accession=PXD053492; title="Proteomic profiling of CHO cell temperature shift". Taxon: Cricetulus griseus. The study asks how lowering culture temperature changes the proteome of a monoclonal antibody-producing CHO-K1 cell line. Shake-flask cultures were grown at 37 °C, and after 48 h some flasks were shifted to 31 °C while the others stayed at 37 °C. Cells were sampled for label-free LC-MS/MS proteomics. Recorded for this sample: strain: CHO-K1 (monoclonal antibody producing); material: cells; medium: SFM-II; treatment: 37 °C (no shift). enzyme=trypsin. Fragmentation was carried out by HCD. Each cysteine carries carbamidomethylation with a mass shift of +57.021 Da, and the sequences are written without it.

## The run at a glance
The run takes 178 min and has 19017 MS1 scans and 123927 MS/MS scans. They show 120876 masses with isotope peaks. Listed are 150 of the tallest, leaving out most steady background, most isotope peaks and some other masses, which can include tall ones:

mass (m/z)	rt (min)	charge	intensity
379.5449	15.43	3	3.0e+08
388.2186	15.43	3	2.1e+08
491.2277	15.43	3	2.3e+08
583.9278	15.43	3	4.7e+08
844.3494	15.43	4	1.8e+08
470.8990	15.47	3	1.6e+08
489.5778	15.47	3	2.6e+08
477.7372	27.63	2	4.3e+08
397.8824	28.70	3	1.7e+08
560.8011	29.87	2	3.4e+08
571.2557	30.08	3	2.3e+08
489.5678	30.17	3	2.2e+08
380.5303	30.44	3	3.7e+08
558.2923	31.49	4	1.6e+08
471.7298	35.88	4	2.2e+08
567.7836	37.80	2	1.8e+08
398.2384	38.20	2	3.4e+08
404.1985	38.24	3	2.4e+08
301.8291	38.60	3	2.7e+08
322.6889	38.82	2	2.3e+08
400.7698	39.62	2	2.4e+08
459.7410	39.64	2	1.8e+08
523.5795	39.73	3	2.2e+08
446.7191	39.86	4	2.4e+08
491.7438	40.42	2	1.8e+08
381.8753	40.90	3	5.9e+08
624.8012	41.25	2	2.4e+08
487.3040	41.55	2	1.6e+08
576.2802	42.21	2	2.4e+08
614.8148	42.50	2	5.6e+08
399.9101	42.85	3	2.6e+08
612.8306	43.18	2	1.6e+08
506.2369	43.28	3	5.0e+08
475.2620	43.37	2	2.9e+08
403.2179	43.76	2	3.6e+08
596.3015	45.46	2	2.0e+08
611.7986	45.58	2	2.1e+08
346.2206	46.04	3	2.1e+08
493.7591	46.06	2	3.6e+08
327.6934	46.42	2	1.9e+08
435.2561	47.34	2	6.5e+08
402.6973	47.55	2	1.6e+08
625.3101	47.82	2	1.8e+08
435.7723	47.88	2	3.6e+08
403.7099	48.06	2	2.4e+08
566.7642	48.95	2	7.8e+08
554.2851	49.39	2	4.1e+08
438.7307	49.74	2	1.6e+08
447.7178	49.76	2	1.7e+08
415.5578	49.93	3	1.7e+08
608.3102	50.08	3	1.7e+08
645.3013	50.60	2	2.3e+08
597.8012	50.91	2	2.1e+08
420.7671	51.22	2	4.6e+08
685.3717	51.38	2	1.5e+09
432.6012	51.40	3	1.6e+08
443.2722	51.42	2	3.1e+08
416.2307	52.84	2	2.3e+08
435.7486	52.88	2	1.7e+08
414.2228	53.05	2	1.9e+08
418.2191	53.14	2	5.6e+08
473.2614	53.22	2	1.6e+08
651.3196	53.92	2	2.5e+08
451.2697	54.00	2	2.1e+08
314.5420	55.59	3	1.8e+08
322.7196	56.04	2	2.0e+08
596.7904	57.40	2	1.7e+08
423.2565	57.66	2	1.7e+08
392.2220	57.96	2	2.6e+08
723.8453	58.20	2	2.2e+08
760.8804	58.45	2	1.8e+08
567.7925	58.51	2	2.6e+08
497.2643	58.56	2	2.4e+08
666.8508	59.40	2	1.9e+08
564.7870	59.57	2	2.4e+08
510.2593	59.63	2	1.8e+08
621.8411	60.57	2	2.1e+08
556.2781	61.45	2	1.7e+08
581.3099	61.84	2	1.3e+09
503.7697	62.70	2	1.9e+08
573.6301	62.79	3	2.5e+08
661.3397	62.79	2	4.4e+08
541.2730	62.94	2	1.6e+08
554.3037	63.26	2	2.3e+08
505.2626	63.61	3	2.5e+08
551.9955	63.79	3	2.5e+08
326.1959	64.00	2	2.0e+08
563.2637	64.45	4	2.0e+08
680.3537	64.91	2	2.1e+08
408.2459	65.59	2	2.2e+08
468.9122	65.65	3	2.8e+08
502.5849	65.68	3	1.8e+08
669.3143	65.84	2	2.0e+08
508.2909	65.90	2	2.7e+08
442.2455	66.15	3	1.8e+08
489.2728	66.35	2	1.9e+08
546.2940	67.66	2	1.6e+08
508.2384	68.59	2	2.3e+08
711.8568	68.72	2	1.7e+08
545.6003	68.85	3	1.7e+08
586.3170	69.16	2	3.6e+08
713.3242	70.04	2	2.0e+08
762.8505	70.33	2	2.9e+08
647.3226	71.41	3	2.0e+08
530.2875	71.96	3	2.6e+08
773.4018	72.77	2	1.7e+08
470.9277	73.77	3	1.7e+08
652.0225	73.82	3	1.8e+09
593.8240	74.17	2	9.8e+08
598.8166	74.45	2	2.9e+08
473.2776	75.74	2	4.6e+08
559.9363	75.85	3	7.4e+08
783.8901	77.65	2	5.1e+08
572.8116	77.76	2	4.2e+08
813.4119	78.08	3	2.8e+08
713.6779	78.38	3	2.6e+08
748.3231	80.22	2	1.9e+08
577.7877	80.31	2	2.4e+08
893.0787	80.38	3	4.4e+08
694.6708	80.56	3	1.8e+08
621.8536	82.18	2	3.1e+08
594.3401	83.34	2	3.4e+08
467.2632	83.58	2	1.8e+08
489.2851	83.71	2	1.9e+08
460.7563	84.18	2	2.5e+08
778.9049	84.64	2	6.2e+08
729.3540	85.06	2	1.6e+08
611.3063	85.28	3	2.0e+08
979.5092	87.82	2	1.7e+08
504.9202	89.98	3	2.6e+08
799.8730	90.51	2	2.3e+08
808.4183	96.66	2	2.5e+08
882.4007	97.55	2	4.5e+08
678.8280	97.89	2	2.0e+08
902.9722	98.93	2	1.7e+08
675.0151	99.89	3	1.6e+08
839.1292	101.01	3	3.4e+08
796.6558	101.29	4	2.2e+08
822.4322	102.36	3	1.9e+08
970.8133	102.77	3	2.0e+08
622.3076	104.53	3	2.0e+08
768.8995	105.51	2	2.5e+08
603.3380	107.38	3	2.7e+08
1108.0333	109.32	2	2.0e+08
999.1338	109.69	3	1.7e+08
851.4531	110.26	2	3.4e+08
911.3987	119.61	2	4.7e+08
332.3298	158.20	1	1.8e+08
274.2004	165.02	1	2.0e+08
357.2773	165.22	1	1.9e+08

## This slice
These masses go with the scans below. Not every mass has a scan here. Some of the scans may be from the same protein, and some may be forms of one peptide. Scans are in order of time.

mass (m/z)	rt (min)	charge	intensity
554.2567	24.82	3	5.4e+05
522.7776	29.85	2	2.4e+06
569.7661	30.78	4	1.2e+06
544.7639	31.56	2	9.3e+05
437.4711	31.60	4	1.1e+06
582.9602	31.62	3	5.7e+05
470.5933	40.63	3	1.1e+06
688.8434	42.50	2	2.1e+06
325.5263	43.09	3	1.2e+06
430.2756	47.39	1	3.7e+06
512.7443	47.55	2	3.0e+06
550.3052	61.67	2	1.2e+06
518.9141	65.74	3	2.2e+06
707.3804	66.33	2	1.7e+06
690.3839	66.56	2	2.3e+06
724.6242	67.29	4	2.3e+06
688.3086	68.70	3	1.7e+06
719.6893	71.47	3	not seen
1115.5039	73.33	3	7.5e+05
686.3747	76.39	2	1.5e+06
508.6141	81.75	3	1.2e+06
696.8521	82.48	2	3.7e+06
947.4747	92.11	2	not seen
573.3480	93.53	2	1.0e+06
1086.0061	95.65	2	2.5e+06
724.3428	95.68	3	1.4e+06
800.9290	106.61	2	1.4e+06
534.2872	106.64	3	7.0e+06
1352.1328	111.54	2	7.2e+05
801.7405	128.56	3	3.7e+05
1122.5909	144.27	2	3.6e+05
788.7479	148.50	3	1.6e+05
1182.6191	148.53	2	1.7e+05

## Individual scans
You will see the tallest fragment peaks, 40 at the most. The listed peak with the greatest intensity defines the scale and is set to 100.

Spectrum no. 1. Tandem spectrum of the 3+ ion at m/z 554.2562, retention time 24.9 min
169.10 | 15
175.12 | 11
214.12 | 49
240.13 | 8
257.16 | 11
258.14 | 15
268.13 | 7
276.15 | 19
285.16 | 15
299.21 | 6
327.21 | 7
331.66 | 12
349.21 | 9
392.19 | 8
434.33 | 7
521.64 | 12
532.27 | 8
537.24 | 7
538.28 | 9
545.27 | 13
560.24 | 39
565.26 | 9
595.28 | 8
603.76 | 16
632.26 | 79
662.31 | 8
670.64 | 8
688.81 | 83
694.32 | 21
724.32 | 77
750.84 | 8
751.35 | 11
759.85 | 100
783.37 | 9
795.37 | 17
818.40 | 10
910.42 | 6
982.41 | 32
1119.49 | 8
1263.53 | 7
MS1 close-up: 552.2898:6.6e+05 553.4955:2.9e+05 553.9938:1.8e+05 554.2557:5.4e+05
What each peak is: [(214.12, "b3"), (257.16, "a4"), (258.14, "y2-H2O"), (276.15, "y2"), (285.16, "b4"), (560.24, "y10++"), (603.76, "y11++"), (632.26, "y12++"), (688.81, "y13++"), (724.32, "y14++"), (750.84, "y15-H2O++"), (759.85, "y15++"), (795.37, "y16++"), (982.41, "y9"), (1119.49, "y10"), (1263.53, "y12")]
Rank 1: AAAALGSHGSCSSEVEK (almost certain)
Protein: V-type proton ATPase subunit G (Atp6v1g1, G3HHY9)

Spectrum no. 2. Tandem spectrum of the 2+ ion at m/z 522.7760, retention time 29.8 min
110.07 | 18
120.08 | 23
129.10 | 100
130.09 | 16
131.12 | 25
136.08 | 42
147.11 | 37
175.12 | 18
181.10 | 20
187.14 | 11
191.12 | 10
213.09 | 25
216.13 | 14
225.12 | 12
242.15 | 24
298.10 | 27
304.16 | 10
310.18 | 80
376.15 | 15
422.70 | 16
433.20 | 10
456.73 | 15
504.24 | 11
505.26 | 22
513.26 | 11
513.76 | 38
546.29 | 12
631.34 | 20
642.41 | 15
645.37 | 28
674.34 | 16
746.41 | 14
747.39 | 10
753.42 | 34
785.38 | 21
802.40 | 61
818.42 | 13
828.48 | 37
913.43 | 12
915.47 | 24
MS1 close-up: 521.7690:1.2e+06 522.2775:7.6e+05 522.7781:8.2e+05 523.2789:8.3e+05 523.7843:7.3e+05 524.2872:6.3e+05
What each peak is: [(110.07, "immonium H"), (129.10, "y1-H2O"), (130.09, "y1-NH3"), (136.08, "immonium Y"), (147.11, "y1"), (513.76, "prec-H2O++"), (753.42, "y7")]
Rank 1: YQGEHGLLK (about even)
Protein: CCA tRNA nucleotidyltransferase 1, mitochondrial (Trnt1, G3H337), if the peptide is right

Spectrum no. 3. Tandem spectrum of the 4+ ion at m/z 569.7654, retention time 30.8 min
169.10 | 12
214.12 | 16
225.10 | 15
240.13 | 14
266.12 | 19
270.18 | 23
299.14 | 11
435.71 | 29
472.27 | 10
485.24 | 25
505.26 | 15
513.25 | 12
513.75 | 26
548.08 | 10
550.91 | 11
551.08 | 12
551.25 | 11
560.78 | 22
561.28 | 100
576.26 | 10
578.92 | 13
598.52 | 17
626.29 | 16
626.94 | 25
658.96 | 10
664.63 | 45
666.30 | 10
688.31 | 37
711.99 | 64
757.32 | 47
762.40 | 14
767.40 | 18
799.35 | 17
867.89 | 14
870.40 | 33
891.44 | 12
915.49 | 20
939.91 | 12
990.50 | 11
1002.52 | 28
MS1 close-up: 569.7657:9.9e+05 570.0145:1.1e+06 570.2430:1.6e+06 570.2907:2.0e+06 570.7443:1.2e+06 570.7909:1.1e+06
Relative to scan 1, this peptide measures about 615.29 Da heavier. Recurring here: scan 1's b3. Shifted by that mass, divided by the ion's charge: that scan's y2 to 891.44 (y7 here), y10++ to 867.89 (y15++ here), y12++ to 939.91 (y17++ here).
What each peak is: [(214.12, "b3"), (505.26, "y4"), (578.92, "y15+++"), (626.94, "y17+++"), (664.63, "y18+++"), (688.31, "y19+++"), (711.99, "y20+++"), (762.40, "y6"), (799.35, "y14++"), (867.89, "y15++"), (891.44, "y7"), (939.91, "y17++"), (990.50, "y8")]
Rank 1: AAAALGSHGSCSSEVEKETQEK (highly likely)
Protein: V-type proton ATPase subunit G (Atp6v1g1, G3HHY9)
Further peaks fit a co-eluting peptide: LGVIEDHSNR, 2+, precursor 570.29. Ions: b3 270.18, y4 513.25, y6 757.32, y7 870.40

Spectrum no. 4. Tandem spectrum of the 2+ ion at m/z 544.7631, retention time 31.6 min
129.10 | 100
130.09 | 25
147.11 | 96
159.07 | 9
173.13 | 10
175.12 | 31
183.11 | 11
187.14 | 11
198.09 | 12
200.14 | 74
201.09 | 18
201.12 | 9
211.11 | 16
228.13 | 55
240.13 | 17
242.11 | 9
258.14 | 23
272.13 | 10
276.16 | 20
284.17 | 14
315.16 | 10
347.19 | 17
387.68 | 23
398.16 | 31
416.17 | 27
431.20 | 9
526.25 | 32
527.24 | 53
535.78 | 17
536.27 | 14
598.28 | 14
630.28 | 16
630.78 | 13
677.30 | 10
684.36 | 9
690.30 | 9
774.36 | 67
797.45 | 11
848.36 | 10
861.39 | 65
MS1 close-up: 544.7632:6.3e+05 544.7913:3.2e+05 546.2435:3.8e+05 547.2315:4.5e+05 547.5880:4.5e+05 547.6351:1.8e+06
What each peak is: [(129.10, "y1-H2O"), (130.09, "y1-NH3"), (147.11, "y1"), (173.13, "int(LS-CO)"), (183.11, "int(LS-H2O)"), (200.14, "a2"), (201.12, "int(LS)"), (211.11, "b2-NH3"), (228.13, "b2"), (315.16, "b3"), (387.68, "y8++"), (431.20, "y9++"), (527.24, "b5"), (774.36, "y8"), (861.39, "y9")]
Rank 1: NLSPDDGGSVK (almost certain)
Protein: WD repeat domain 36 (Wdr36, A0A8C2M152)

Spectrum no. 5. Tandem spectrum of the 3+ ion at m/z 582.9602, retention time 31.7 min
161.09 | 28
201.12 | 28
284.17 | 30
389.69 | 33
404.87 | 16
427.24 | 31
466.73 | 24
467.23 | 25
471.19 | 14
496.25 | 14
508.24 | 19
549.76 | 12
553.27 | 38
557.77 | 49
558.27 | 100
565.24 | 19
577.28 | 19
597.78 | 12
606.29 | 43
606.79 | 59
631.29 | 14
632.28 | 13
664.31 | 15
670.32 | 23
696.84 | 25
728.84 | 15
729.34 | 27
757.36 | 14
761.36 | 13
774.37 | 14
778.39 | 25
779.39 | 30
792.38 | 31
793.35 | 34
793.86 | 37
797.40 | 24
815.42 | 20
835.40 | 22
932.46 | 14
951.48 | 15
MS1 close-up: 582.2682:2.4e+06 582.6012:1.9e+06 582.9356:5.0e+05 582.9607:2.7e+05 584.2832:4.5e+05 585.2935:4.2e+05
What each peak is: [(201.12, "a2"), (284.17, "y2"), (389.69, "y7++"), (466.73, "y9++"), (467.23, "y9++ isotope"), (496.25, "y4"), (553.27, "y5"), (577.28, "prec-NH3+++"), (632.28, "int(PQGPDH)"), (664.31, "y6-NH3"), (761.36, "y7-NH3"), (778.39, "y7"), (792.38, "b15-NH3++"), (797.40, "b7-H2O"), (815.42, "b7"), (835.40, "y8"), (932.46, "y9"), (951.48, "b9-H2O")]
Rank 1: EVEKLESPGPQGPDHK (highly likely)
Protein: NudC domain-containing protein 3 (Nudcd3, G3HMA9)

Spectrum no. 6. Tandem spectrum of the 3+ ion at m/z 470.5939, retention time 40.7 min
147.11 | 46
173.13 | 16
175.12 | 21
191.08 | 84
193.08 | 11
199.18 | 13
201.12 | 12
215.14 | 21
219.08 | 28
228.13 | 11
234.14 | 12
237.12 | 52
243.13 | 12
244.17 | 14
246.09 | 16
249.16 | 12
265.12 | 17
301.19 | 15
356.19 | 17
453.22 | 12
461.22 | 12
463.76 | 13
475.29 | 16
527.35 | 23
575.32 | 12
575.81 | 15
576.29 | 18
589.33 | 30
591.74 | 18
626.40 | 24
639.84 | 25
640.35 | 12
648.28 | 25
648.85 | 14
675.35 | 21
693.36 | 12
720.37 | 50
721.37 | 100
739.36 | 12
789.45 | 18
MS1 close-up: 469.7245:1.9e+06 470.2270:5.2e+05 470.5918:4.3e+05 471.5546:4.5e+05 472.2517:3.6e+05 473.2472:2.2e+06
What each peak is: [(147.11, "y1"), (215.14, "a2"), (243.13, "b2"), (356.19, "int(QVQ)"), (463.76, "y8++"), (475.29, "y4"), (575.32, "y10-H2O++"), (575.81, "y10-NH3++"), (639.84, "y11-H2O++"), (648.85, "y11++"), (789.45, "y7")]
Rank 1: IEQLHSQVQSLK (almost certain)
Protein: Centrosomal protein (H671_2g6460, A0A061IGQ8)

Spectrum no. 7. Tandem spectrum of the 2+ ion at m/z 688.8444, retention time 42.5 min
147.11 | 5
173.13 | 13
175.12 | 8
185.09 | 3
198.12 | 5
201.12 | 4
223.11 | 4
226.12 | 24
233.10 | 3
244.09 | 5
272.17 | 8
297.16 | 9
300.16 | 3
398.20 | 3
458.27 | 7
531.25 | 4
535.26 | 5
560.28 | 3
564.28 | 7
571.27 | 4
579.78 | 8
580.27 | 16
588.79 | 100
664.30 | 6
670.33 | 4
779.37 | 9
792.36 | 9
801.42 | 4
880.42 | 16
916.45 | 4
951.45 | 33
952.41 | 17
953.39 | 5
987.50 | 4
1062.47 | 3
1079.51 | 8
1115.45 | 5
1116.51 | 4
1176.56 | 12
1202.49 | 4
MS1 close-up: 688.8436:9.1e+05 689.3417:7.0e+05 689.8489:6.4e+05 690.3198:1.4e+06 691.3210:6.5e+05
What each peak is: [(147.11, "y1"), (173.13, "a2"), (198.12, "int(PQ-CO)"), (201.12, "b2"), (226.12, "int(PQ)"), (297.16, "int(PQA)"), (398.20, "int(PQAT)"), (531.25, "y10-H2O++"), (564.28, "y5"), (579.78, "y11-H2O++"), (580.27, "y11-NH3++"), (588.79, "y11++"), (779.37, "y7"), (880.42, "y8"), (951.45, "y9"), (1079.51, "y10"), (1176.56, "y11")]
Rank 1: SLPQATSQGSCLK (almost certain)
Protein: Lysine rich nucleolar protein 1 (A0A8C2MVE3)
Further peaks fit a co-eluting peptide: EMEADLQQQER, 2+, precursor 688.81. Ions: y1 175.12, y4 560.28, y6 801.42, y7 916.45, b10 1202.49

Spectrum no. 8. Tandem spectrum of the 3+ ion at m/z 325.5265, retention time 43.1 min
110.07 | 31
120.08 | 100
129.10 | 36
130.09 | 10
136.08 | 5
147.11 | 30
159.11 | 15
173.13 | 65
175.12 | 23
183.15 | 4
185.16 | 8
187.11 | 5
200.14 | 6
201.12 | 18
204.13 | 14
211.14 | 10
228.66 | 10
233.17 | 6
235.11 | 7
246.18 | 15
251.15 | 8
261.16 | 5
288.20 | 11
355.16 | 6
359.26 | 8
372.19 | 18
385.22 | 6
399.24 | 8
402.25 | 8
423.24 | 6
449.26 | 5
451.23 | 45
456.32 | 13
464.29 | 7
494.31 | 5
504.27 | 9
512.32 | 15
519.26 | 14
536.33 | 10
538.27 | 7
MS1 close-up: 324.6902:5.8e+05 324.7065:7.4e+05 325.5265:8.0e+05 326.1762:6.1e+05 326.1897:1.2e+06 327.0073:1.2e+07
What each peak is: [(120.08, "b2-H2O++"), (129.10, "y1-H2O"), (130.09, "y1-NH3"), (147.11, "y1"), (228.66, "y4++"), (246.18, "y2"), (355.16, "b3-NH3"), (359.26, "y3"), (372.19, "b3"), (456.32, "y4"), (519.26, "b4")]
Rank 1: KQDFPLVK (almost certain)
Protein: ATPase, H+ transporting, lysosomal V1 subunit E1 (Atp6v1e1, A0A8C2MES9)

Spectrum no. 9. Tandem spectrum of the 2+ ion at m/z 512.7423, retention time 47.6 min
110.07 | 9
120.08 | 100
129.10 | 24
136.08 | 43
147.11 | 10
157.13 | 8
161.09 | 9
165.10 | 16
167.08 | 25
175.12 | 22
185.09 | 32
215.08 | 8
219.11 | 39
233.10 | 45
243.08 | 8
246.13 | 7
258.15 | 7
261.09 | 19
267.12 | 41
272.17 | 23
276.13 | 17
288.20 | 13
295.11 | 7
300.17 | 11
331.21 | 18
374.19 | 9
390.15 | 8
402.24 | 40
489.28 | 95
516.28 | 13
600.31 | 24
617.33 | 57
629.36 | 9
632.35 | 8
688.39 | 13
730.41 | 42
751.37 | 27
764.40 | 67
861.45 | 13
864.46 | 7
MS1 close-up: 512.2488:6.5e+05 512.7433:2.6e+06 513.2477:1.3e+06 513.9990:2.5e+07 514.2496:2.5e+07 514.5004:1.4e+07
What each peak is: [(120.08, "immonium F"), (175.12, "y1"), (233.10, "a2"), (243.08, "b2-H2O"), (261.09, "b2"), (276.13, "int(FQ)"), (300.17, "y6-H2O++"), (331.21, "y3"), (374.19, "y7-NH3++"), (390.15, "b3-H2O"), (402.24, "y4"), (489.28, "y5"), (600.31, "y6-NH3"), (617.33, "y6"), (764.40, "y7")]
Rank 1: EMFQSAGVR (highly likely)
Protein: CCA tRNA nucleotidyltransferase 1, mitochondrial (Trnt1, G3H337)

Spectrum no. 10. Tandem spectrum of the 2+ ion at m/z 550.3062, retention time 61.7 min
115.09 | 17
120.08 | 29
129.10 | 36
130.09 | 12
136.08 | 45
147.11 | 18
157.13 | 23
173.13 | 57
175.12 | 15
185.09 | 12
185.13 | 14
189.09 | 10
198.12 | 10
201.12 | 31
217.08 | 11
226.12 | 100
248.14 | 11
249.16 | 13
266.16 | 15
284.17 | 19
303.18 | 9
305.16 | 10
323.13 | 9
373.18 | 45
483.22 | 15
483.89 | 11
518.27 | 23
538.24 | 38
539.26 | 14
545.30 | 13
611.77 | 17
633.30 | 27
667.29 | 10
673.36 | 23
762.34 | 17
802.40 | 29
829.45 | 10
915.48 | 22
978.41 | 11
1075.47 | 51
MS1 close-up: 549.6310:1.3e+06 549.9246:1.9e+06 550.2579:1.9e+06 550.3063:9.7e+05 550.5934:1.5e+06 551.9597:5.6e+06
What each peak is: [(157.13, "a2"), (175.12, "y1"), (185.13, "b2"), (303.18, "y2"), (545.30, "y4"), (673.36, "y5"), (802.40, "y6"), (915.48, "y7")]
Rank 1: ALIEQIEQR (highly likely)
Protein: Conserved oligomeric Golgi complex subunit 3 (Cog3, A0A8C2MYT9)
Further peaks fit a co-eluting peptide: LSPQFPSEEDSFHK, 3+, precursor 549.92. Ions: y1 147.11, b2 201.12, y2 284.17, y4 518.27, y5 633.30, y6 762.34, y8 978.41, y9 1075.47

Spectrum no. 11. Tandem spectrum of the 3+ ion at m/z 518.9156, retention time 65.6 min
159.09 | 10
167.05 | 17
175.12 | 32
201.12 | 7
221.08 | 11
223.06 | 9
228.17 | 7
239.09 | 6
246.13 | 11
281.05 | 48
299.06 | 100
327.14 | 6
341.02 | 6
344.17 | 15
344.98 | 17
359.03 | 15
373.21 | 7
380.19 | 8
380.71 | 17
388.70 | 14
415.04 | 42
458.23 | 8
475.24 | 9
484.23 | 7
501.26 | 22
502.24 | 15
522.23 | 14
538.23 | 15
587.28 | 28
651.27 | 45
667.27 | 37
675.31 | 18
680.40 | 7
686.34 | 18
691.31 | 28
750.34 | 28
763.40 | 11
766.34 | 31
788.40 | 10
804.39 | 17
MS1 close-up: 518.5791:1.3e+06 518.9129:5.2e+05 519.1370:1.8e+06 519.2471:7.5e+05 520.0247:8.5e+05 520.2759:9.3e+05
What each peak is: no assignments
Rank 1: no confident match

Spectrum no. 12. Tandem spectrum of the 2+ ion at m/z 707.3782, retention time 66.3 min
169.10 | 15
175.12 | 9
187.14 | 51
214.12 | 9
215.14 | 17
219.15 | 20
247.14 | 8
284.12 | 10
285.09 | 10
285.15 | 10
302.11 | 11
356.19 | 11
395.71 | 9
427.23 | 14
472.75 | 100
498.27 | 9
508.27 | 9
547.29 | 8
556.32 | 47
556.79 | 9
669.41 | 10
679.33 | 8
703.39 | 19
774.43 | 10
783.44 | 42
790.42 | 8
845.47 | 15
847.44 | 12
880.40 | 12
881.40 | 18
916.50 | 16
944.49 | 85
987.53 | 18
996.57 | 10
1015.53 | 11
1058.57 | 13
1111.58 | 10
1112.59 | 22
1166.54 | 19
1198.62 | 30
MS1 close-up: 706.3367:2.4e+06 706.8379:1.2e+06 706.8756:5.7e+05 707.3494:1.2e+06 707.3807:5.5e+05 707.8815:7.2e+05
What each peak is: [(175.12, "y1"), (214.12, "b3"), (285.15, "b4"), (356.19, "b5"), (427.23, "b6"), (498.27, "b7"), (556.79, "y13-NH3++"), (703.39, "y7"), (774.43, "y8"), (790.42, "b11-H2O"), (845.47, "y9"), (847.44, "b12-H2O"), (916.50, "y10"), (987.53, "y11"), (1058.57, "y12"), (1111.58, "b14"), (1112.59, "y13-NH3")]
Rank 1: AAAAAAAAAAPGVFAGR (almost certain)
Protein: Solute carrier family 15 member 4 (Slc15a4, A0A8C2QG53)

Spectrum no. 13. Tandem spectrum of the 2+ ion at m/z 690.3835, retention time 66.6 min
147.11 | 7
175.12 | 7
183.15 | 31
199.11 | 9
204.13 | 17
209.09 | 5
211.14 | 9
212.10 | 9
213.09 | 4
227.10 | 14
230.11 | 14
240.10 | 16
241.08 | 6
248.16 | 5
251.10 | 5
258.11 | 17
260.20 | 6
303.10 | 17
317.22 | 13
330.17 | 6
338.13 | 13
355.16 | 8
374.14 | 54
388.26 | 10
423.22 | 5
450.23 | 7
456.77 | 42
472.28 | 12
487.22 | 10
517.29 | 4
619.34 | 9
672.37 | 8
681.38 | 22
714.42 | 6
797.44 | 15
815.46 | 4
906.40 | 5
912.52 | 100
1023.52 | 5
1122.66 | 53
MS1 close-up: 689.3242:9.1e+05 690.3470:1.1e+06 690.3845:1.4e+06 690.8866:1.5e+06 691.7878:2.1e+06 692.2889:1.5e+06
What each peak is: [(175.12, "y1"), (183.15, "int(PI-CO)"), (199.11, "int(PT)"), (209.09, "int(EP-H2O)"), (211.14, "int(PI)"), (227.10, "int(EP)"), (230.11, "a2"), (240.10, "b2-H2O"), (241.08, "b2-NH3"), (258.11, "b2"), (338.13, "b3-NH3"), (355.16, "b3"), (450.23, "b4-H2O"), (456.77, "y8++"), (681.38, "prec-H2O++"), (714.42, "y6"), (912.52, "y8"), (1122.66, "y10")]
Rank 1: QEPIPTAQLVQR (almost certain)
Protein: Proteasome subunit alpha type (Psma2, G3HSF3)

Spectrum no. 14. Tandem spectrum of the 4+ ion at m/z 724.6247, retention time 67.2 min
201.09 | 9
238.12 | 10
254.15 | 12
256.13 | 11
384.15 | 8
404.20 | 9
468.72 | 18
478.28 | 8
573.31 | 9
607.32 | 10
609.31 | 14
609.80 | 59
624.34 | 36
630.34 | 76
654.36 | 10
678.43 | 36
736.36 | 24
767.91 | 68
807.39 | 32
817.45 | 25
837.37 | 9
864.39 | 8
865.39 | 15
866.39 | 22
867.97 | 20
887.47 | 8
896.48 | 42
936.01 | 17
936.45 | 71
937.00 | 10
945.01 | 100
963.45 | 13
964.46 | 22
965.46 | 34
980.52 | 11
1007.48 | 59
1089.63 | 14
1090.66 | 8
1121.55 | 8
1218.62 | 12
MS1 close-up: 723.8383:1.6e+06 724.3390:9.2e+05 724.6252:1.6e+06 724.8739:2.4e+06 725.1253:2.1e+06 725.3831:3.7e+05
What each peak is: [(201.09, "int(EA)"), (238.12, "int(PGT-H2O)"), (256.13, "int(PGT)"), (404.20, "b8++"), (468.72, "b9++"), (478.28, "b5"), (607.32, "b6"), (630.34, "y19+++"), (678.43, "y6"), (736.36, "b7"), (767.91, "y15++"), (807.39, "b8"), (817.45, "y16++"), (867.97, "y17++"), (887.47, "y18-H2O++"), (896.48, "y18++"), (936.01, "y19-H2O++"), (936.45, "b9"), (945.01, "y19++"), (980.52, "y20++"), (1007.48, "b10"), (1089.63, "y10")]
Rank 1: VAHGLEEAEAPGTVSSAAEGPKEPPVLPR (highly likely)
Protein: NudC domain-containing protein 3 (Nudcd3, G3HMA9)

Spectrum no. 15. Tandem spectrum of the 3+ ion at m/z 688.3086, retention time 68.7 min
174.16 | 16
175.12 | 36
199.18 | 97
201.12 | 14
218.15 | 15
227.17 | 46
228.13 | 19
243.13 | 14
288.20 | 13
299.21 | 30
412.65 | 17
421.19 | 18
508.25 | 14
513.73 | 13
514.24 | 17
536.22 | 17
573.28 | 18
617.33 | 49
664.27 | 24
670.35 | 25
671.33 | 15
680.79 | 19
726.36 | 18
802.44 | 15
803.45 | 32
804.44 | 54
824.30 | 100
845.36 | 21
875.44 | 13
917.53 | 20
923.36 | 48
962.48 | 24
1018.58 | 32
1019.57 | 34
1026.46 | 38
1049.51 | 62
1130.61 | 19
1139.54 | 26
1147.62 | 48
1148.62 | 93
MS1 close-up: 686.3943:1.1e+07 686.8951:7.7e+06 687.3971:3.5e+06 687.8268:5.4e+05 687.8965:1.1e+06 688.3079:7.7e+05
What each peak is: [(175.12, "y1"), (243.13, "b2"), (412.65, "y6++"), (421.19, "y3"), (508.25, "b4"), (513.73, "b9++"), (514.24, "b9++ isotope"), (536.22, "y4"), (664.27, "y5"), (726.36, "b6"), (824.30, "y6"), (923.36, "y7"), (1026.46, "b9"), (1139.54, "b10")]
Rank 1: ELHQFAQDGLVCQDMDR with an M+1 precursor (almost certain)
Protein: Nucleoporin NUP188 (LOC100753702, A0A8C2MUP0)

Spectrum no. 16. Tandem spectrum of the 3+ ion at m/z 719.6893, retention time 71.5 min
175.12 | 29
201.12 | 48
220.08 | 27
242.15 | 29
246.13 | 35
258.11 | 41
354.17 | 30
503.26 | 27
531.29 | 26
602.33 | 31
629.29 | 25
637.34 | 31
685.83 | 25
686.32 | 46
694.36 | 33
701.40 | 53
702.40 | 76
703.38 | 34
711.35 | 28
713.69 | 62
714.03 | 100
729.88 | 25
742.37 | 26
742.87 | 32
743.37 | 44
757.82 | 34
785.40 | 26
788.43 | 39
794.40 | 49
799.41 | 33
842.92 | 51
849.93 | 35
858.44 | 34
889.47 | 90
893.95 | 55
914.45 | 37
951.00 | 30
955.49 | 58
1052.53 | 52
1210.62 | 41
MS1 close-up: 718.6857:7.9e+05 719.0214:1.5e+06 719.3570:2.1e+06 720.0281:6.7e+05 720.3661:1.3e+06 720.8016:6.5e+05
What each peak is: [(175.12, "y1"), (258.11, "b2"), (354.17, "b3-NH3"), (503.26, "y4"), (713.69, "prec-H2O+++"), (714.03, "prec-NH3+++"), (729.88, "y13++"), (743.37, "y6-NH3"), (785.40, "y14-H2O++"), (794.40, "y14++"), (849.93, "y15-NH3++"), (858.44, "y15++"), (893.95, "y16++")]
Rank 1: QELAQEEGISQALKEEAQR (highly likely)
Protein: Centrosomal protein (H671_2g6460, A0A061IGQ8)

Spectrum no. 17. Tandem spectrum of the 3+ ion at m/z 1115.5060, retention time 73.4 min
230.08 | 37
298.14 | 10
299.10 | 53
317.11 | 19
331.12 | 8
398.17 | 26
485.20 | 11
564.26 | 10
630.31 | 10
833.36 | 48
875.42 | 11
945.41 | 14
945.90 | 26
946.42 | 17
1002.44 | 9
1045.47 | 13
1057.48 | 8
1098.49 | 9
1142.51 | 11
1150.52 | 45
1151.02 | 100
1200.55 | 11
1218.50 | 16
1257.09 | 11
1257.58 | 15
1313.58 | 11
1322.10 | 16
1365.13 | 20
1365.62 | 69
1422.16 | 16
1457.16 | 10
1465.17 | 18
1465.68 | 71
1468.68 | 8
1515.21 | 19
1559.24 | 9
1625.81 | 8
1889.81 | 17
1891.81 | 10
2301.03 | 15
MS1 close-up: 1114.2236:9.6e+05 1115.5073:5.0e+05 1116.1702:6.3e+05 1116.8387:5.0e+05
What each peak is: [(230.08, "b2"), (298.14, "int(PAE)"), (299.10, "b3-H2O"), (317.11, "b3"), (331.12, "int(SEN)"), (398.17, "b4-H2O"), (485.20, "b5-H2O"), (564.26, "y5"), (833.36, "y8"), (945.41, "y17++"), (946.42, "b9"), (1045.47, "b10"), (1057.48, "y19-H2O++"), (1150.52, "y21++"), (1151.02, "y21++ isotope"), (1218.50, "y11"), (1257.09, "y23++"), (1365.13, "y25++"), (1465.17, "y27++"), (1889.81, "y17")]
Rank 1: NDSVSLSENVPAELPEKTESPCQPGDTDKNS (highly likely)
Protein: Transcription factor BTF3 (I79_016847, G3I0G1)

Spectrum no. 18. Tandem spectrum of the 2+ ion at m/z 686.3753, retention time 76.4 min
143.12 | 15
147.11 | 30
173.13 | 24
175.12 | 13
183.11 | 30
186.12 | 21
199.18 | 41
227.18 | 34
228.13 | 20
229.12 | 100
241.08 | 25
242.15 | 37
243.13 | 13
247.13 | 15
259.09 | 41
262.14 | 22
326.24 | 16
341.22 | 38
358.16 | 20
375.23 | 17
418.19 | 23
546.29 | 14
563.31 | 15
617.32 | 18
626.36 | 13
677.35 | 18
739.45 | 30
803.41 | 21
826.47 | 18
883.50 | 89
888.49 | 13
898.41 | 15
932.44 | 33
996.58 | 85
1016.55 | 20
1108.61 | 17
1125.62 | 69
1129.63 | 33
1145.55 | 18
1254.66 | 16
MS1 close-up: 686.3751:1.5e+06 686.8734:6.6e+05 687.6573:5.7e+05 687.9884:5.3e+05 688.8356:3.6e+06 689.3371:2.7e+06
What each peak is: [(228.13, "int(NI)"), (229.12, "y2-H2O"), (241.08, "int(EE-H2O)"), (243.13, "int(IE)"), (247.13, "y2"), (259.09, "int(EE)"), (358.16, "y3-H2O"), (563.31, "b11++"), (626.36, "b6"), (739.45, "b7"), (826.47, "b8"), (883.50, "b9"), (996.58, "b10"), (1108.61, "b11-NH3"), (1125.62, "b11"), (1254.66, "b12")]
Rank 1: KLGVNNISGIEEV (almost certain)
Protein: Transcription factor BTF3 (I79_016847, G3I0G1)

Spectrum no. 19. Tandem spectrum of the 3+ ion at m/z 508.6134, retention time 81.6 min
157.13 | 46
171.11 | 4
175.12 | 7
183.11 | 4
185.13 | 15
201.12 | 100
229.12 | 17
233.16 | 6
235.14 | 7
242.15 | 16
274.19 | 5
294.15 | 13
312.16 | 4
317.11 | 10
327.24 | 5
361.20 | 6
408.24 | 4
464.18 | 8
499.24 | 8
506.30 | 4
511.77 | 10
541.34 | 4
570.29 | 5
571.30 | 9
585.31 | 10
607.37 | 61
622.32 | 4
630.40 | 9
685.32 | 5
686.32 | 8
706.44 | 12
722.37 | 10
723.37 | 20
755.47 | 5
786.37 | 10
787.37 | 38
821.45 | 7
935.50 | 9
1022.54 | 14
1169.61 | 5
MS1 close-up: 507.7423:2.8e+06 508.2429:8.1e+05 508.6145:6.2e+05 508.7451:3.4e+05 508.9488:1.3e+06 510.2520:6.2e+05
What each peak is: [(157.13, "a2"), (175.12, "y1"), (185.13, "b2"), (242.15, "b3"), (274.19, "y2"), (312.16, "int(DVP)"), (317.11, "int(SND)"), (464.18, "int(FSND)"), (511.77, "y9++"), (585.31, "y10++"), (607.37, "y5"), (706.44, "y6"), (821.45, "y7"), (935.50, "y8"), (1022.54, "y9"), (1169.61, "y10")]
Rank 1: ALGLFSNDVPHVVR (almost certain)
Protein: WD repeat domain 36 (Wdr36, A0A8C2M152)

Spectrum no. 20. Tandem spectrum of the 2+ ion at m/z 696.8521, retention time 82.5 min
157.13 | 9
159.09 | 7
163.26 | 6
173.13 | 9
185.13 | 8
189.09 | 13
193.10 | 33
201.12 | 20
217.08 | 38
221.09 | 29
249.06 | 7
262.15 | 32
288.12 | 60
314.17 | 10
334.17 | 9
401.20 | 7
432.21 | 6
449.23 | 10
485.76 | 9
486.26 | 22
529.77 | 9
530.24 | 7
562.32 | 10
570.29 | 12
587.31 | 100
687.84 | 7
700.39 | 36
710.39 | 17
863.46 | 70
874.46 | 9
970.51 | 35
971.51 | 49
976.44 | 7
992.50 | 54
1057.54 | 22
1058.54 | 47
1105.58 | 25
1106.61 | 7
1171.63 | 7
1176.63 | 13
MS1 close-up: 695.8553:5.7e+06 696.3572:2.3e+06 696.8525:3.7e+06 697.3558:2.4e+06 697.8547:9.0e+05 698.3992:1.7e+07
What each peak is: [(157.13, "int(AL-CO)"), (185.13, "int(AL)"), (189.09, "a2"), (217.08, "b2"), (262.15, "y2"), (288.12, "b3"), (314.17, "int(EAL)"), (401.20, "b4"), (530.24, "b5"), (570.29, "y5-NH3"), (587.31, "y5"), (687.84, "prec-H2O++"), (700.39, "y6"), (863.46, "y7"), (992.50, "y8"), (1105.58, "y9"), (1176.63, "y10")]
Rank 1: SEALEYIPIDSR (almost certain)
Protein: Lysine rich nucleolar protein 1 (A0A8C2MVE3)

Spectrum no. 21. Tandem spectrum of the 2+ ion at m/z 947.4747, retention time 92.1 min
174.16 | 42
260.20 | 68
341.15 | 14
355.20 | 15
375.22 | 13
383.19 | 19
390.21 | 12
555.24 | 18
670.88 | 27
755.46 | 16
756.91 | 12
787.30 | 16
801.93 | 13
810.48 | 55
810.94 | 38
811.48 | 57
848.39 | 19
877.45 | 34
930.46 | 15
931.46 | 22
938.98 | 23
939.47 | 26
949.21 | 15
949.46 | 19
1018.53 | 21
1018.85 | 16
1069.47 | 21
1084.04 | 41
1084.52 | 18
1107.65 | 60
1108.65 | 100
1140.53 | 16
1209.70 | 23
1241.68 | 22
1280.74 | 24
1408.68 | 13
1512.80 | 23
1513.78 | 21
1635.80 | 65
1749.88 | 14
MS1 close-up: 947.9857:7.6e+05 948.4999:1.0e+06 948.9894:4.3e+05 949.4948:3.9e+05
What each peak is: [(390.21, "y4"), (787.30, "b9"), (801.93, "y17-NH3++"), (810.48, "y8"), (811.48, "y8 isotope"), (938.98, "prec-NH3++"), (1107.65, "y11")]
Rank 1: GGCPGGEATPSLPPLLGGTR (about even)
Protein: Transcription factor BTF3 (I79_016847, G3I0G1), if the peptide is right

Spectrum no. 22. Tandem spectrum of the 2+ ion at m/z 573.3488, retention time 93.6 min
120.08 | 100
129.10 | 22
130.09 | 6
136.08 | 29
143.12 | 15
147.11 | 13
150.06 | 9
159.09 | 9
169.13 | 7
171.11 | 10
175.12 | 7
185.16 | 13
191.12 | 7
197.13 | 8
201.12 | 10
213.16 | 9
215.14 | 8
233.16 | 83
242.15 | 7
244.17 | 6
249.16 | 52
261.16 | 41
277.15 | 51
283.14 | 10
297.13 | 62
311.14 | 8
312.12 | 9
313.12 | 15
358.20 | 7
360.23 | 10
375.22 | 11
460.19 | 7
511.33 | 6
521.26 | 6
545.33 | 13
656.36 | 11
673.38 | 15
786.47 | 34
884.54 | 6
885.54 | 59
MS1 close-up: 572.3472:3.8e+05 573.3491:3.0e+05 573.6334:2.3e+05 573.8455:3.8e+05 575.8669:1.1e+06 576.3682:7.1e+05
What each peak is: [(120.08, "immonium F"), (129.10, "y1-H2O"), (130.09, "y1-NH3"), (143.12, "int(GL-CO)"), (147.11, "y1"), (171.11, "int(GL)"), (185.16, "int(IV-CO)"), (213.16, "int(IV)"), (233.16, "a2"), (242.15, "int(LQ)"), (261.16, "b2"), (358.20, "y3-NH3"), (360.23, "b3"), (375.22, "y3"), (545.33, "y5"), (656.36, "y6-NH3"), (673.38, "y6"), (786.47, "y7"), (885.54, "y8")]
Rank 1: FIVLQGLVEK (almost certain)
Protein: Transcription factor BTF3 (I79_016847, G3I0G1)

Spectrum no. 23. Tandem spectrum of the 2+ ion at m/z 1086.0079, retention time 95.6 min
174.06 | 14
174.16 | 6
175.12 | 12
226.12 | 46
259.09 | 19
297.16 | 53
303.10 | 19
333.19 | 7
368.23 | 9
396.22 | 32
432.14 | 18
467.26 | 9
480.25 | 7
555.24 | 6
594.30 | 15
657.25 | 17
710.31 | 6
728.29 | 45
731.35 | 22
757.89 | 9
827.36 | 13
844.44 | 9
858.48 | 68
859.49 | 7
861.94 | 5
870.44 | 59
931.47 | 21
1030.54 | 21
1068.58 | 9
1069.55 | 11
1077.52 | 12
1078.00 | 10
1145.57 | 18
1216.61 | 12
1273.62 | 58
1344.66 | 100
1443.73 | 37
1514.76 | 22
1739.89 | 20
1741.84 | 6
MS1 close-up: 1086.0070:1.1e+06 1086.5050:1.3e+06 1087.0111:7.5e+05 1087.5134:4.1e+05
What each peak is: [(174.06, "b1"), (175.12, "y1"), (226.12, "int(PQ)"), (259.09, "int(EE)"), (297.16, "int(PQA)"), (303.10, "b2"), (333.19, "y3"), (396.22, "int(PQAV)"), (432.14, "b3"), (467.26, "int(PQAVA)"), (480.25, "y4"), (594.30, "y5"), (657.25, "b5"), (728.29, "b6"), (731.35, "y6"), (757.89, "y15++"), (827.36, "b7"), (844.44, "y7"), (870.44, "y17++"), (931.47, "y8"), (1030.54, "y9"), (1145.57, "y10"), (1216.61, "y11"), (1273.62, "y12"), (1344.66, "y13"), (1443.73, "y14"), (1514.76, "y15"), (1739.89, "y17")]
Rank 1: [+42.0106]-MEEPQAVAGADVSLHNFSAR (almost certain)
Protein: Proteasome (prosome, macropain) assembly chaperone 4 (Psmg4, G3GZ09)

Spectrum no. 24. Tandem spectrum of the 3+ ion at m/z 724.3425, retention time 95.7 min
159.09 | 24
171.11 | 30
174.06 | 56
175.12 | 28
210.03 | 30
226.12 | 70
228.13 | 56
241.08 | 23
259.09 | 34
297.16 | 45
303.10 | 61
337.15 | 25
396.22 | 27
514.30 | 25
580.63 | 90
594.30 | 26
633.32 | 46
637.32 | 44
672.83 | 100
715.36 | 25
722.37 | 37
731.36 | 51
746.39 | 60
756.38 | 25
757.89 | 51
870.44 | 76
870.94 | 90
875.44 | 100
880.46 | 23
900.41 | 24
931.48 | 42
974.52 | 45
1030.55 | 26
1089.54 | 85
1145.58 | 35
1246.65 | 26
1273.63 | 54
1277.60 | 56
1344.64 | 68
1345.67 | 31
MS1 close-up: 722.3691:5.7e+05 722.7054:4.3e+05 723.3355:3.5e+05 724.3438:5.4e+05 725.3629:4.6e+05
The same neutral mass as scan 23, in a different charge state and at about the same time. The peaks in common include scan 23's y6, y8, y9, y10, y12, y13, y15++ and y17++.
What each peak is: [(171.11, "int(AV)"), (174.06, "b1"), (175.12, "y1"), (226.12, "int(PQ)"), (228.13, "int(VAG)"), (241.08, "int(EE-H2O)"), (259.09, "int(EE)"), (297.16, "int(PQA)"), (303.10, "b2"), (396.22, "int(PQAV)"), (580.63, "y17+++"), (594.30, "y5"), (637.32, "y12++"), (672.83, "y13++"), (722.37, "y14++"), (731.36, "y6"), (757.89, "y15++"), (870.44, "y17++"), (870.94, "y17++ isotope"), (931.48, "y8"), (1030.55, "y9"), (1145.58, "y10"), (1273.63, "y12"), (1344.64, "y13")]
Rank 1: [+42.0106]-MEEPQAVAGADVSLHNFSAR (almost certain)
Protein: Proteasome (prosome, macropain) assembly chaperone 4 (Psmg4, G3GZ09)

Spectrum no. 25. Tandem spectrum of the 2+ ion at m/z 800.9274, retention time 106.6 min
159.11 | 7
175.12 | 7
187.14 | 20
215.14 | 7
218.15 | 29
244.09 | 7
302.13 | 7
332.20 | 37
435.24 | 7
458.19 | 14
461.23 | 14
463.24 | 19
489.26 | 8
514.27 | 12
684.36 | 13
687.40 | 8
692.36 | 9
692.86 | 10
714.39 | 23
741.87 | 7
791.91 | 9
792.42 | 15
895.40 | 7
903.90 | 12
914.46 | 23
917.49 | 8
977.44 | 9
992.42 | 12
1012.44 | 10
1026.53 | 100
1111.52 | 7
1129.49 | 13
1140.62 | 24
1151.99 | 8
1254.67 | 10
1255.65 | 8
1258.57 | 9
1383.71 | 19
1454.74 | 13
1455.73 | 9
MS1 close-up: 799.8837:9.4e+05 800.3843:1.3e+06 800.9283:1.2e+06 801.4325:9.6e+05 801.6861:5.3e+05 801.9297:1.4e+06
What each peak is: [(218.15, "y2"), (458.19, "b4"), (461.23, "y4"), (514.27, "b9++"), (684.36, "b6"), (687.40, "y6"), (692.36, "b12++"), (692.86, "b12++ isotope"), (791.91, "prec-H2O++"), (792.42, "prec-NH3++"), (914.46, "b8"), (917.49, "y8"), (1140.62, "b10"), (1254.67, "b11"), (1383.71, "b12"), (1454.74, "b13")]
Rank 1: ARDDLITELLNEAK (almost certain)
Protein: ATPase, H+ transporting, lysosomal V1 subunit E1 (Atp6v1e1, A0A8C2MES9)
Further peaks fit a co-eluting peptide: VSDFFDQSSFLHNEMEWQR, 3+, precursor 801.35. Ions: y1 175.12, b3 302.13, y3 489.26, y7 992.42, y8 1129.49

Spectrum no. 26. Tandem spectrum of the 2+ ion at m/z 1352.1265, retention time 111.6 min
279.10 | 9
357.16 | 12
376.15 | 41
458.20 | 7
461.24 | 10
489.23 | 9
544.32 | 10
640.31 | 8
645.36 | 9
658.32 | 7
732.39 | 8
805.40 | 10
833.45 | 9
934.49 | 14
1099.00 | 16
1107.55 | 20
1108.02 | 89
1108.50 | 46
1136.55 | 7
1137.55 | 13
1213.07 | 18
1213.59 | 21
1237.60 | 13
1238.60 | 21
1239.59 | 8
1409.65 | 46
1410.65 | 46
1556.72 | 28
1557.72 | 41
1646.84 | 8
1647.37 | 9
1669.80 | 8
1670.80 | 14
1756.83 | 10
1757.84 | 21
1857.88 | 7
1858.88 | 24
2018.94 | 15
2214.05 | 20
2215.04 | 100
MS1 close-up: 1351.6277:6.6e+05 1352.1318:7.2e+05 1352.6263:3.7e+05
What each peak is: [(279.10, "b2"), (357.16, "int(PVC)"), (376.15, "b3"), (458.20, "int(PVCT)"), (461.24, "a4"), (489.23, "b4"), (544.32, "y5"), (645.36, "y6"), (658.32, "int(PVCTSL)"), (732.39, "y7"), (833.45, "y8"), (934.49, "y9"), (1099.00, "y21-NH3++"), (1136.55, "y11"), (1137.55, "y11 isotope"), (1237.60, "y12"), (1238.60, "y12 isotope"), (1409.65, "y14"), (1410.65, "y14 isotope"), (1556.72, "y15"), (1557.72, "y15 isotope"), (1669.80, "y16"), (1670.80, "y16 isotope"), (1756.83, "y17"), (1757.84, "y17 isotope"), (1857.88, "y18"), (1858.88, "y18 isotope"), (2214.05, "y21"), (2215.04, "y21 isotope")]
Rank 1: YDPIPVCTSLFGDTSDTTSTGLAQR with an M+1 precursor (almost certain)
Protein: Proteasome (prosome, macropain) assembly chaperone 4 (Psmg4, G3GZ09)

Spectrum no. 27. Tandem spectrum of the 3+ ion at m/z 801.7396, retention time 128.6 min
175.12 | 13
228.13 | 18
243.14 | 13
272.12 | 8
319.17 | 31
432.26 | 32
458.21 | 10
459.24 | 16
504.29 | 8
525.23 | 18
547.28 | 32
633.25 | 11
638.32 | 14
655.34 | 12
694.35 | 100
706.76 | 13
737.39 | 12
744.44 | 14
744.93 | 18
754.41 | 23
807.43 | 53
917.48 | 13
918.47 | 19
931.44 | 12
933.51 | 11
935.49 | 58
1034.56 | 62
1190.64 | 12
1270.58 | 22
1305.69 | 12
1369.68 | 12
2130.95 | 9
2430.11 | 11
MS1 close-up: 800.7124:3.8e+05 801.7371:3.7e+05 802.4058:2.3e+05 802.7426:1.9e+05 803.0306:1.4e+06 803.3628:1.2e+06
What each peak is: [(175.12, "y1"), (228.13, "int(VQ)"), (319.17, "y3"), (432.26, "y4"), (459.24, "y8-H2O++"), (525.23, "b5-NH3"), (547.28, "y5"), (638.32, "b6-NH3"), (655.34, "b6"), (694.35, "y6"), (737.39, "b7-NH3"), (754.41, "b7"), (807.43, "y7"), (917.48, "y8-H2O"), (918.47, "y8-NH3"), (935.49, "y8"), (1034.56, "y9"), (1190.64, "y11"), (1270.58, "b13"), (1305.69, "y12"), (1369.68, "b14")]
Rank 1: QDGQLLVAGSEDGVVQLFDISGR (almost certain)
Protein: Transcription factor BTF3 (I79_016847, G3I0G1)

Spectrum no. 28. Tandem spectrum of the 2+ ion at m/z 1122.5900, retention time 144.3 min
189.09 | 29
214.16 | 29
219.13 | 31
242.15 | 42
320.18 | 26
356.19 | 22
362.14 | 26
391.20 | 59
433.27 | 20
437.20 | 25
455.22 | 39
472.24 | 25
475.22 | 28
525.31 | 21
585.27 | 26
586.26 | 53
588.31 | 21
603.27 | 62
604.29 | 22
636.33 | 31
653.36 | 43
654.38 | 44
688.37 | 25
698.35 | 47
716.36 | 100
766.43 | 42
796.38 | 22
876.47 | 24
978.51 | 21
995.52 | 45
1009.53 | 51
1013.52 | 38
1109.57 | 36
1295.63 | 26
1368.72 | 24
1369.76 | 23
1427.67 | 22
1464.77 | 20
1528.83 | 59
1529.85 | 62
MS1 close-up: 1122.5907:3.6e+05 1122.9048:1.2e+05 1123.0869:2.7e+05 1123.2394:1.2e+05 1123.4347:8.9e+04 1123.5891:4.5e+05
What each peak is: [(189.09, "int(TS)"), (214.16, "a2"), (219.13, "y2"), (242.15, "b2"), (320.18, "y3"), (356.19, "int(LNQ)"), (362.14, "int(TEM)"), (433.27, "y4"), (455.22, "b4-NH3"), (472.24, "b4"), (475.22, "int(LTEM)"), (525.31, "int(PSILN)"), (585.27, "b5-H2O"), (586.26, "b5-NH3"), (653.36, "int(PSILNQ)"), (688.37, "a6"), (698.35, "b6-H2O"), (716.36, "b6"), (796.38, "b7-NH3"), (876.47, "y9"), (995.52, "b9-H2O"), (1013.52, "b9"), (1368.72, "b12"), (1464.77, "b13-NH3"), (1528.83, "y15"), (1529.85, "y15 isotope")]
Rank 1: QLTEMLPSILNQLGADSLTSL (highly likely)
Protein: Transcription factor BTF3 (I79_016847, G3I0G1)

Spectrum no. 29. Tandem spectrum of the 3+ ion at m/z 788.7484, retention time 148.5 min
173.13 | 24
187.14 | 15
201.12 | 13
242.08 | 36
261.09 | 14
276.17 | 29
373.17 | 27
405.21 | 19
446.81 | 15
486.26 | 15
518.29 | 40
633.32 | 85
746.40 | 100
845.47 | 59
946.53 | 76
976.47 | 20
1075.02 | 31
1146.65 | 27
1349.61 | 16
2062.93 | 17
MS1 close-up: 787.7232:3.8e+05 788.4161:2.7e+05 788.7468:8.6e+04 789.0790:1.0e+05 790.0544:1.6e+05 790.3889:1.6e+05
What each peak is: [(173.13, "int(SI-CO)"), (201.12, "int(SI)"), (242.08, "b3-H2O"), (276.17, "y2"), (373.17, "b4"), (405.21, "y3"), (486.26, "b5"), (518.29, "y4"), (633.32, "y5"), (746.40, "y6"), (845.47, "y7"), (946.53, "y8"), (1146.65, "y10")]
Rank 1: DSGILGLALDDFSITVLDIETR with an M+1 precursor (highly likely)
Protein: WD repeat domain 36 (Wdr36, A0A8C2M152)

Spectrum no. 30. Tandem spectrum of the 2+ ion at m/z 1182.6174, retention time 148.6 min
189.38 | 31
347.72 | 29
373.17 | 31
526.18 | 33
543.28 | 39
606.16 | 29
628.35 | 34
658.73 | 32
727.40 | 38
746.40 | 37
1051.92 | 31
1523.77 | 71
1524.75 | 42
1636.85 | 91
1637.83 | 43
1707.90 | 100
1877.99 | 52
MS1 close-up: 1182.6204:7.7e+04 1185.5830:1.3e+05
What each peak is: [(373.17, "b4"), (543.28, "b6"), (727.40, "b8"), (746.40, "y6"), (1523.77, "y13"), (1636.85, "y14"), (1707.90, "y15"), (1877.99, "y17")]
Rank 1: DSGILGLALDDFSITVLDIETR with an M+1 precursor (highly likely)
Protein: WD repeat domain 36 (Wdr36, A0A8C2M152)

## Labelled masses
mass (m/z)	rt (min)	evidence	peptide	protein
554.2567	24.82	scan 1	AAAALGSHGSCSSEVEK	Atp6v1g1
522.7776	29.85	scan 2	YQGEHGLLK (only a guess)	Trnt1, if the peptide is right
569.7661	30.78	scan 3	AAAALGSHGSCSSEVEKETQEK	Atp6v1g1
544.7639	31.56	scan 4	NLSPDDGGSVK	Wdr36
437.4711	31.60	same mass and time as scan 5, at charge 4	EVEKLESPGPQGPDHK	Nudcd3
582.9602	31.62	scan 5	EVEKLESPGPQGPDHK	Nudcd3
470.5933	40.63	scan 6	IEQLHSQVQSLK	Centrosomal protein (A0A061IGQ8)
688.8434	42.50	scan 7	SLPQATSQGSCLK	Lysine rich nucleolar protein 1 (A0A8C2MVE3)
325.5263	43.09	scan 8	KQDFPLVK	Atp6v1e1
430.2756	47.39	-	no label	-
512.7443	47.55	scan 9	EMFQSAGVR	Trnt1
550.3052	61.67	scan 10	ALIEQIEQR	Cog3
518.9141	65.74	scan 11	no label	-
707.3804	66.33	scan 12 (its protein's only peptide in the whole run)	AAAAAAAAAAPGVFAGR	Slc15a4 (rests on one peptide)
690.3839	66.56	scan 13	QEPIPTAQLVQR	Psma2
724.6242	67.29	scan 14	VAHGLEEAEAPGTVSSAAEGPKEPPVLPR	Nudcd3
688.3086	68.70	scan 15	ELHQFAQDGLVCQDMDR with an M+1 precursor	Nucleoporin NUP188 (A0A8C2MUP0)
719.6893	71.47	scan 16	QELAQEEGISQALKEEAQR	Centrosomal protein (A0A061IGQ8)
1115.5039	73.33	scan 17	NDSVSLSENVPAELPEKTESPCQPGDTDKNS	Transcription factor BTF3 (G3I0G1)
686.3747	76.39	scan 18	KLGVNNISGIEEV	Transcription factor BTF3 (G3I0G1)
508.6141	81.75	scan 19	ALGLFSNDVPHVVR	Wdr36
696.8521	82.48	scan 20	SEALEYIPIDSR	Lysine rich nucleolar protein 1 (A0A8C2MVE3)
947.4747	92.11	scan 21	GGCPGGEATPSLPPLLGGTR (uncertain)	Transcription factor BTF3 (G3I0G1), if the peptide is right
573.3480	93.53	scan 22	FIVLQGLVEK	Transcription factor BTF3 (G3I0G1)
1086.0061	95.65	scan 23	[+42.0106]-MEEPQAVAGADVSLHNFSAR	Psmg4
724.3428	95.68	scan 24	[+42.0106]-MEEPQAVAGADVSLHNFSAR	Psmg4
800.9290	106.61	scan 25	ARDDLITELLNEAK	Atp6v1e1
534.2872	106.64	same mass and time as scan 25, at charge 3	ARDDLITELLNEAK	Atp6v1e1
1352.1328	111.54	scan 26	YDPIPVCTSLFGDTSDTTSTGLAQR with an M+1 precursor	Psmg4
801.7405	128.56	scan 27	QDGQLLVAGSEDGVVQLFDISGR	Transcription factor BTF3 (G3I0G1)
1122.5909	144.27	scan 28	QLTEMLPSILNQLGADSLTSL	Transcription factor BTF3 (G3I0G1)
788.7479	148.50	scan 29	DSGILGLALDDFSITVLDIETR with an M+1 precursor	Wdr36
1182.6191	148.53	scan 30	DSGILGLALDDFSITVLDIETR with an M+1 precursor	Wdr36

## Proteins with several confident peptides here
- Scans 1 and 3: 2 peptides of V-type proton ATPase subunit G (Atp6v1g1, G3HHY9). These scans cover residues 59-80 of its 118 residues.
- Scans 4, 19, 29 and 30: 3 peptides of WD repeat domain 36 (Wdr36, A0A8C2M152). These scans cover residues 44-57, 560-581 and 830-840 of its 920 residues.
- Scans 5 and 14: 2 peptides of NudC domain-containing protein 3 (Nudcd3, G3HMA9). These scans cover residues 128-172 of its 363 residues.
- Scans 6 and 16: 2 peptides of Centrosomal protein (H671_2g6460, A0A061IGQ8). These scans cover residues 613-643 of its 785 residues.
- Scans 7 and 20: 2 peptides of Lysine rich nucleolar protein 1 (A0A8C2MVE3). These scans cover residues 180-192 and 304-315 of its 517 residues.
- Scans 8 and 25: 2 peptides of ATPase, H+ transporting, lysosomal V1 subunit E1 (Atp6v1e1, A0A8C2MES9). These scans cover residues 86-99 and 138-145 of its 226 residues.
- Scans 17, 18, 22, 27 and 28: 5 peptides of Transcription factor BTF3 (I79_016847, G3I0G1). These scans cover residues 94-106, 142-162, 273-295, 464-473 and 498-528 of its 528 residues. Scan 21 may belong here too.
- Scans 23, 24 and 26: 2 peptides of Proteasome (prosome, macropain) assembly chaperone 4 (Psmg4, G3GZ09). These scans cover residues 1-20 and 58-82 of its 123 residues.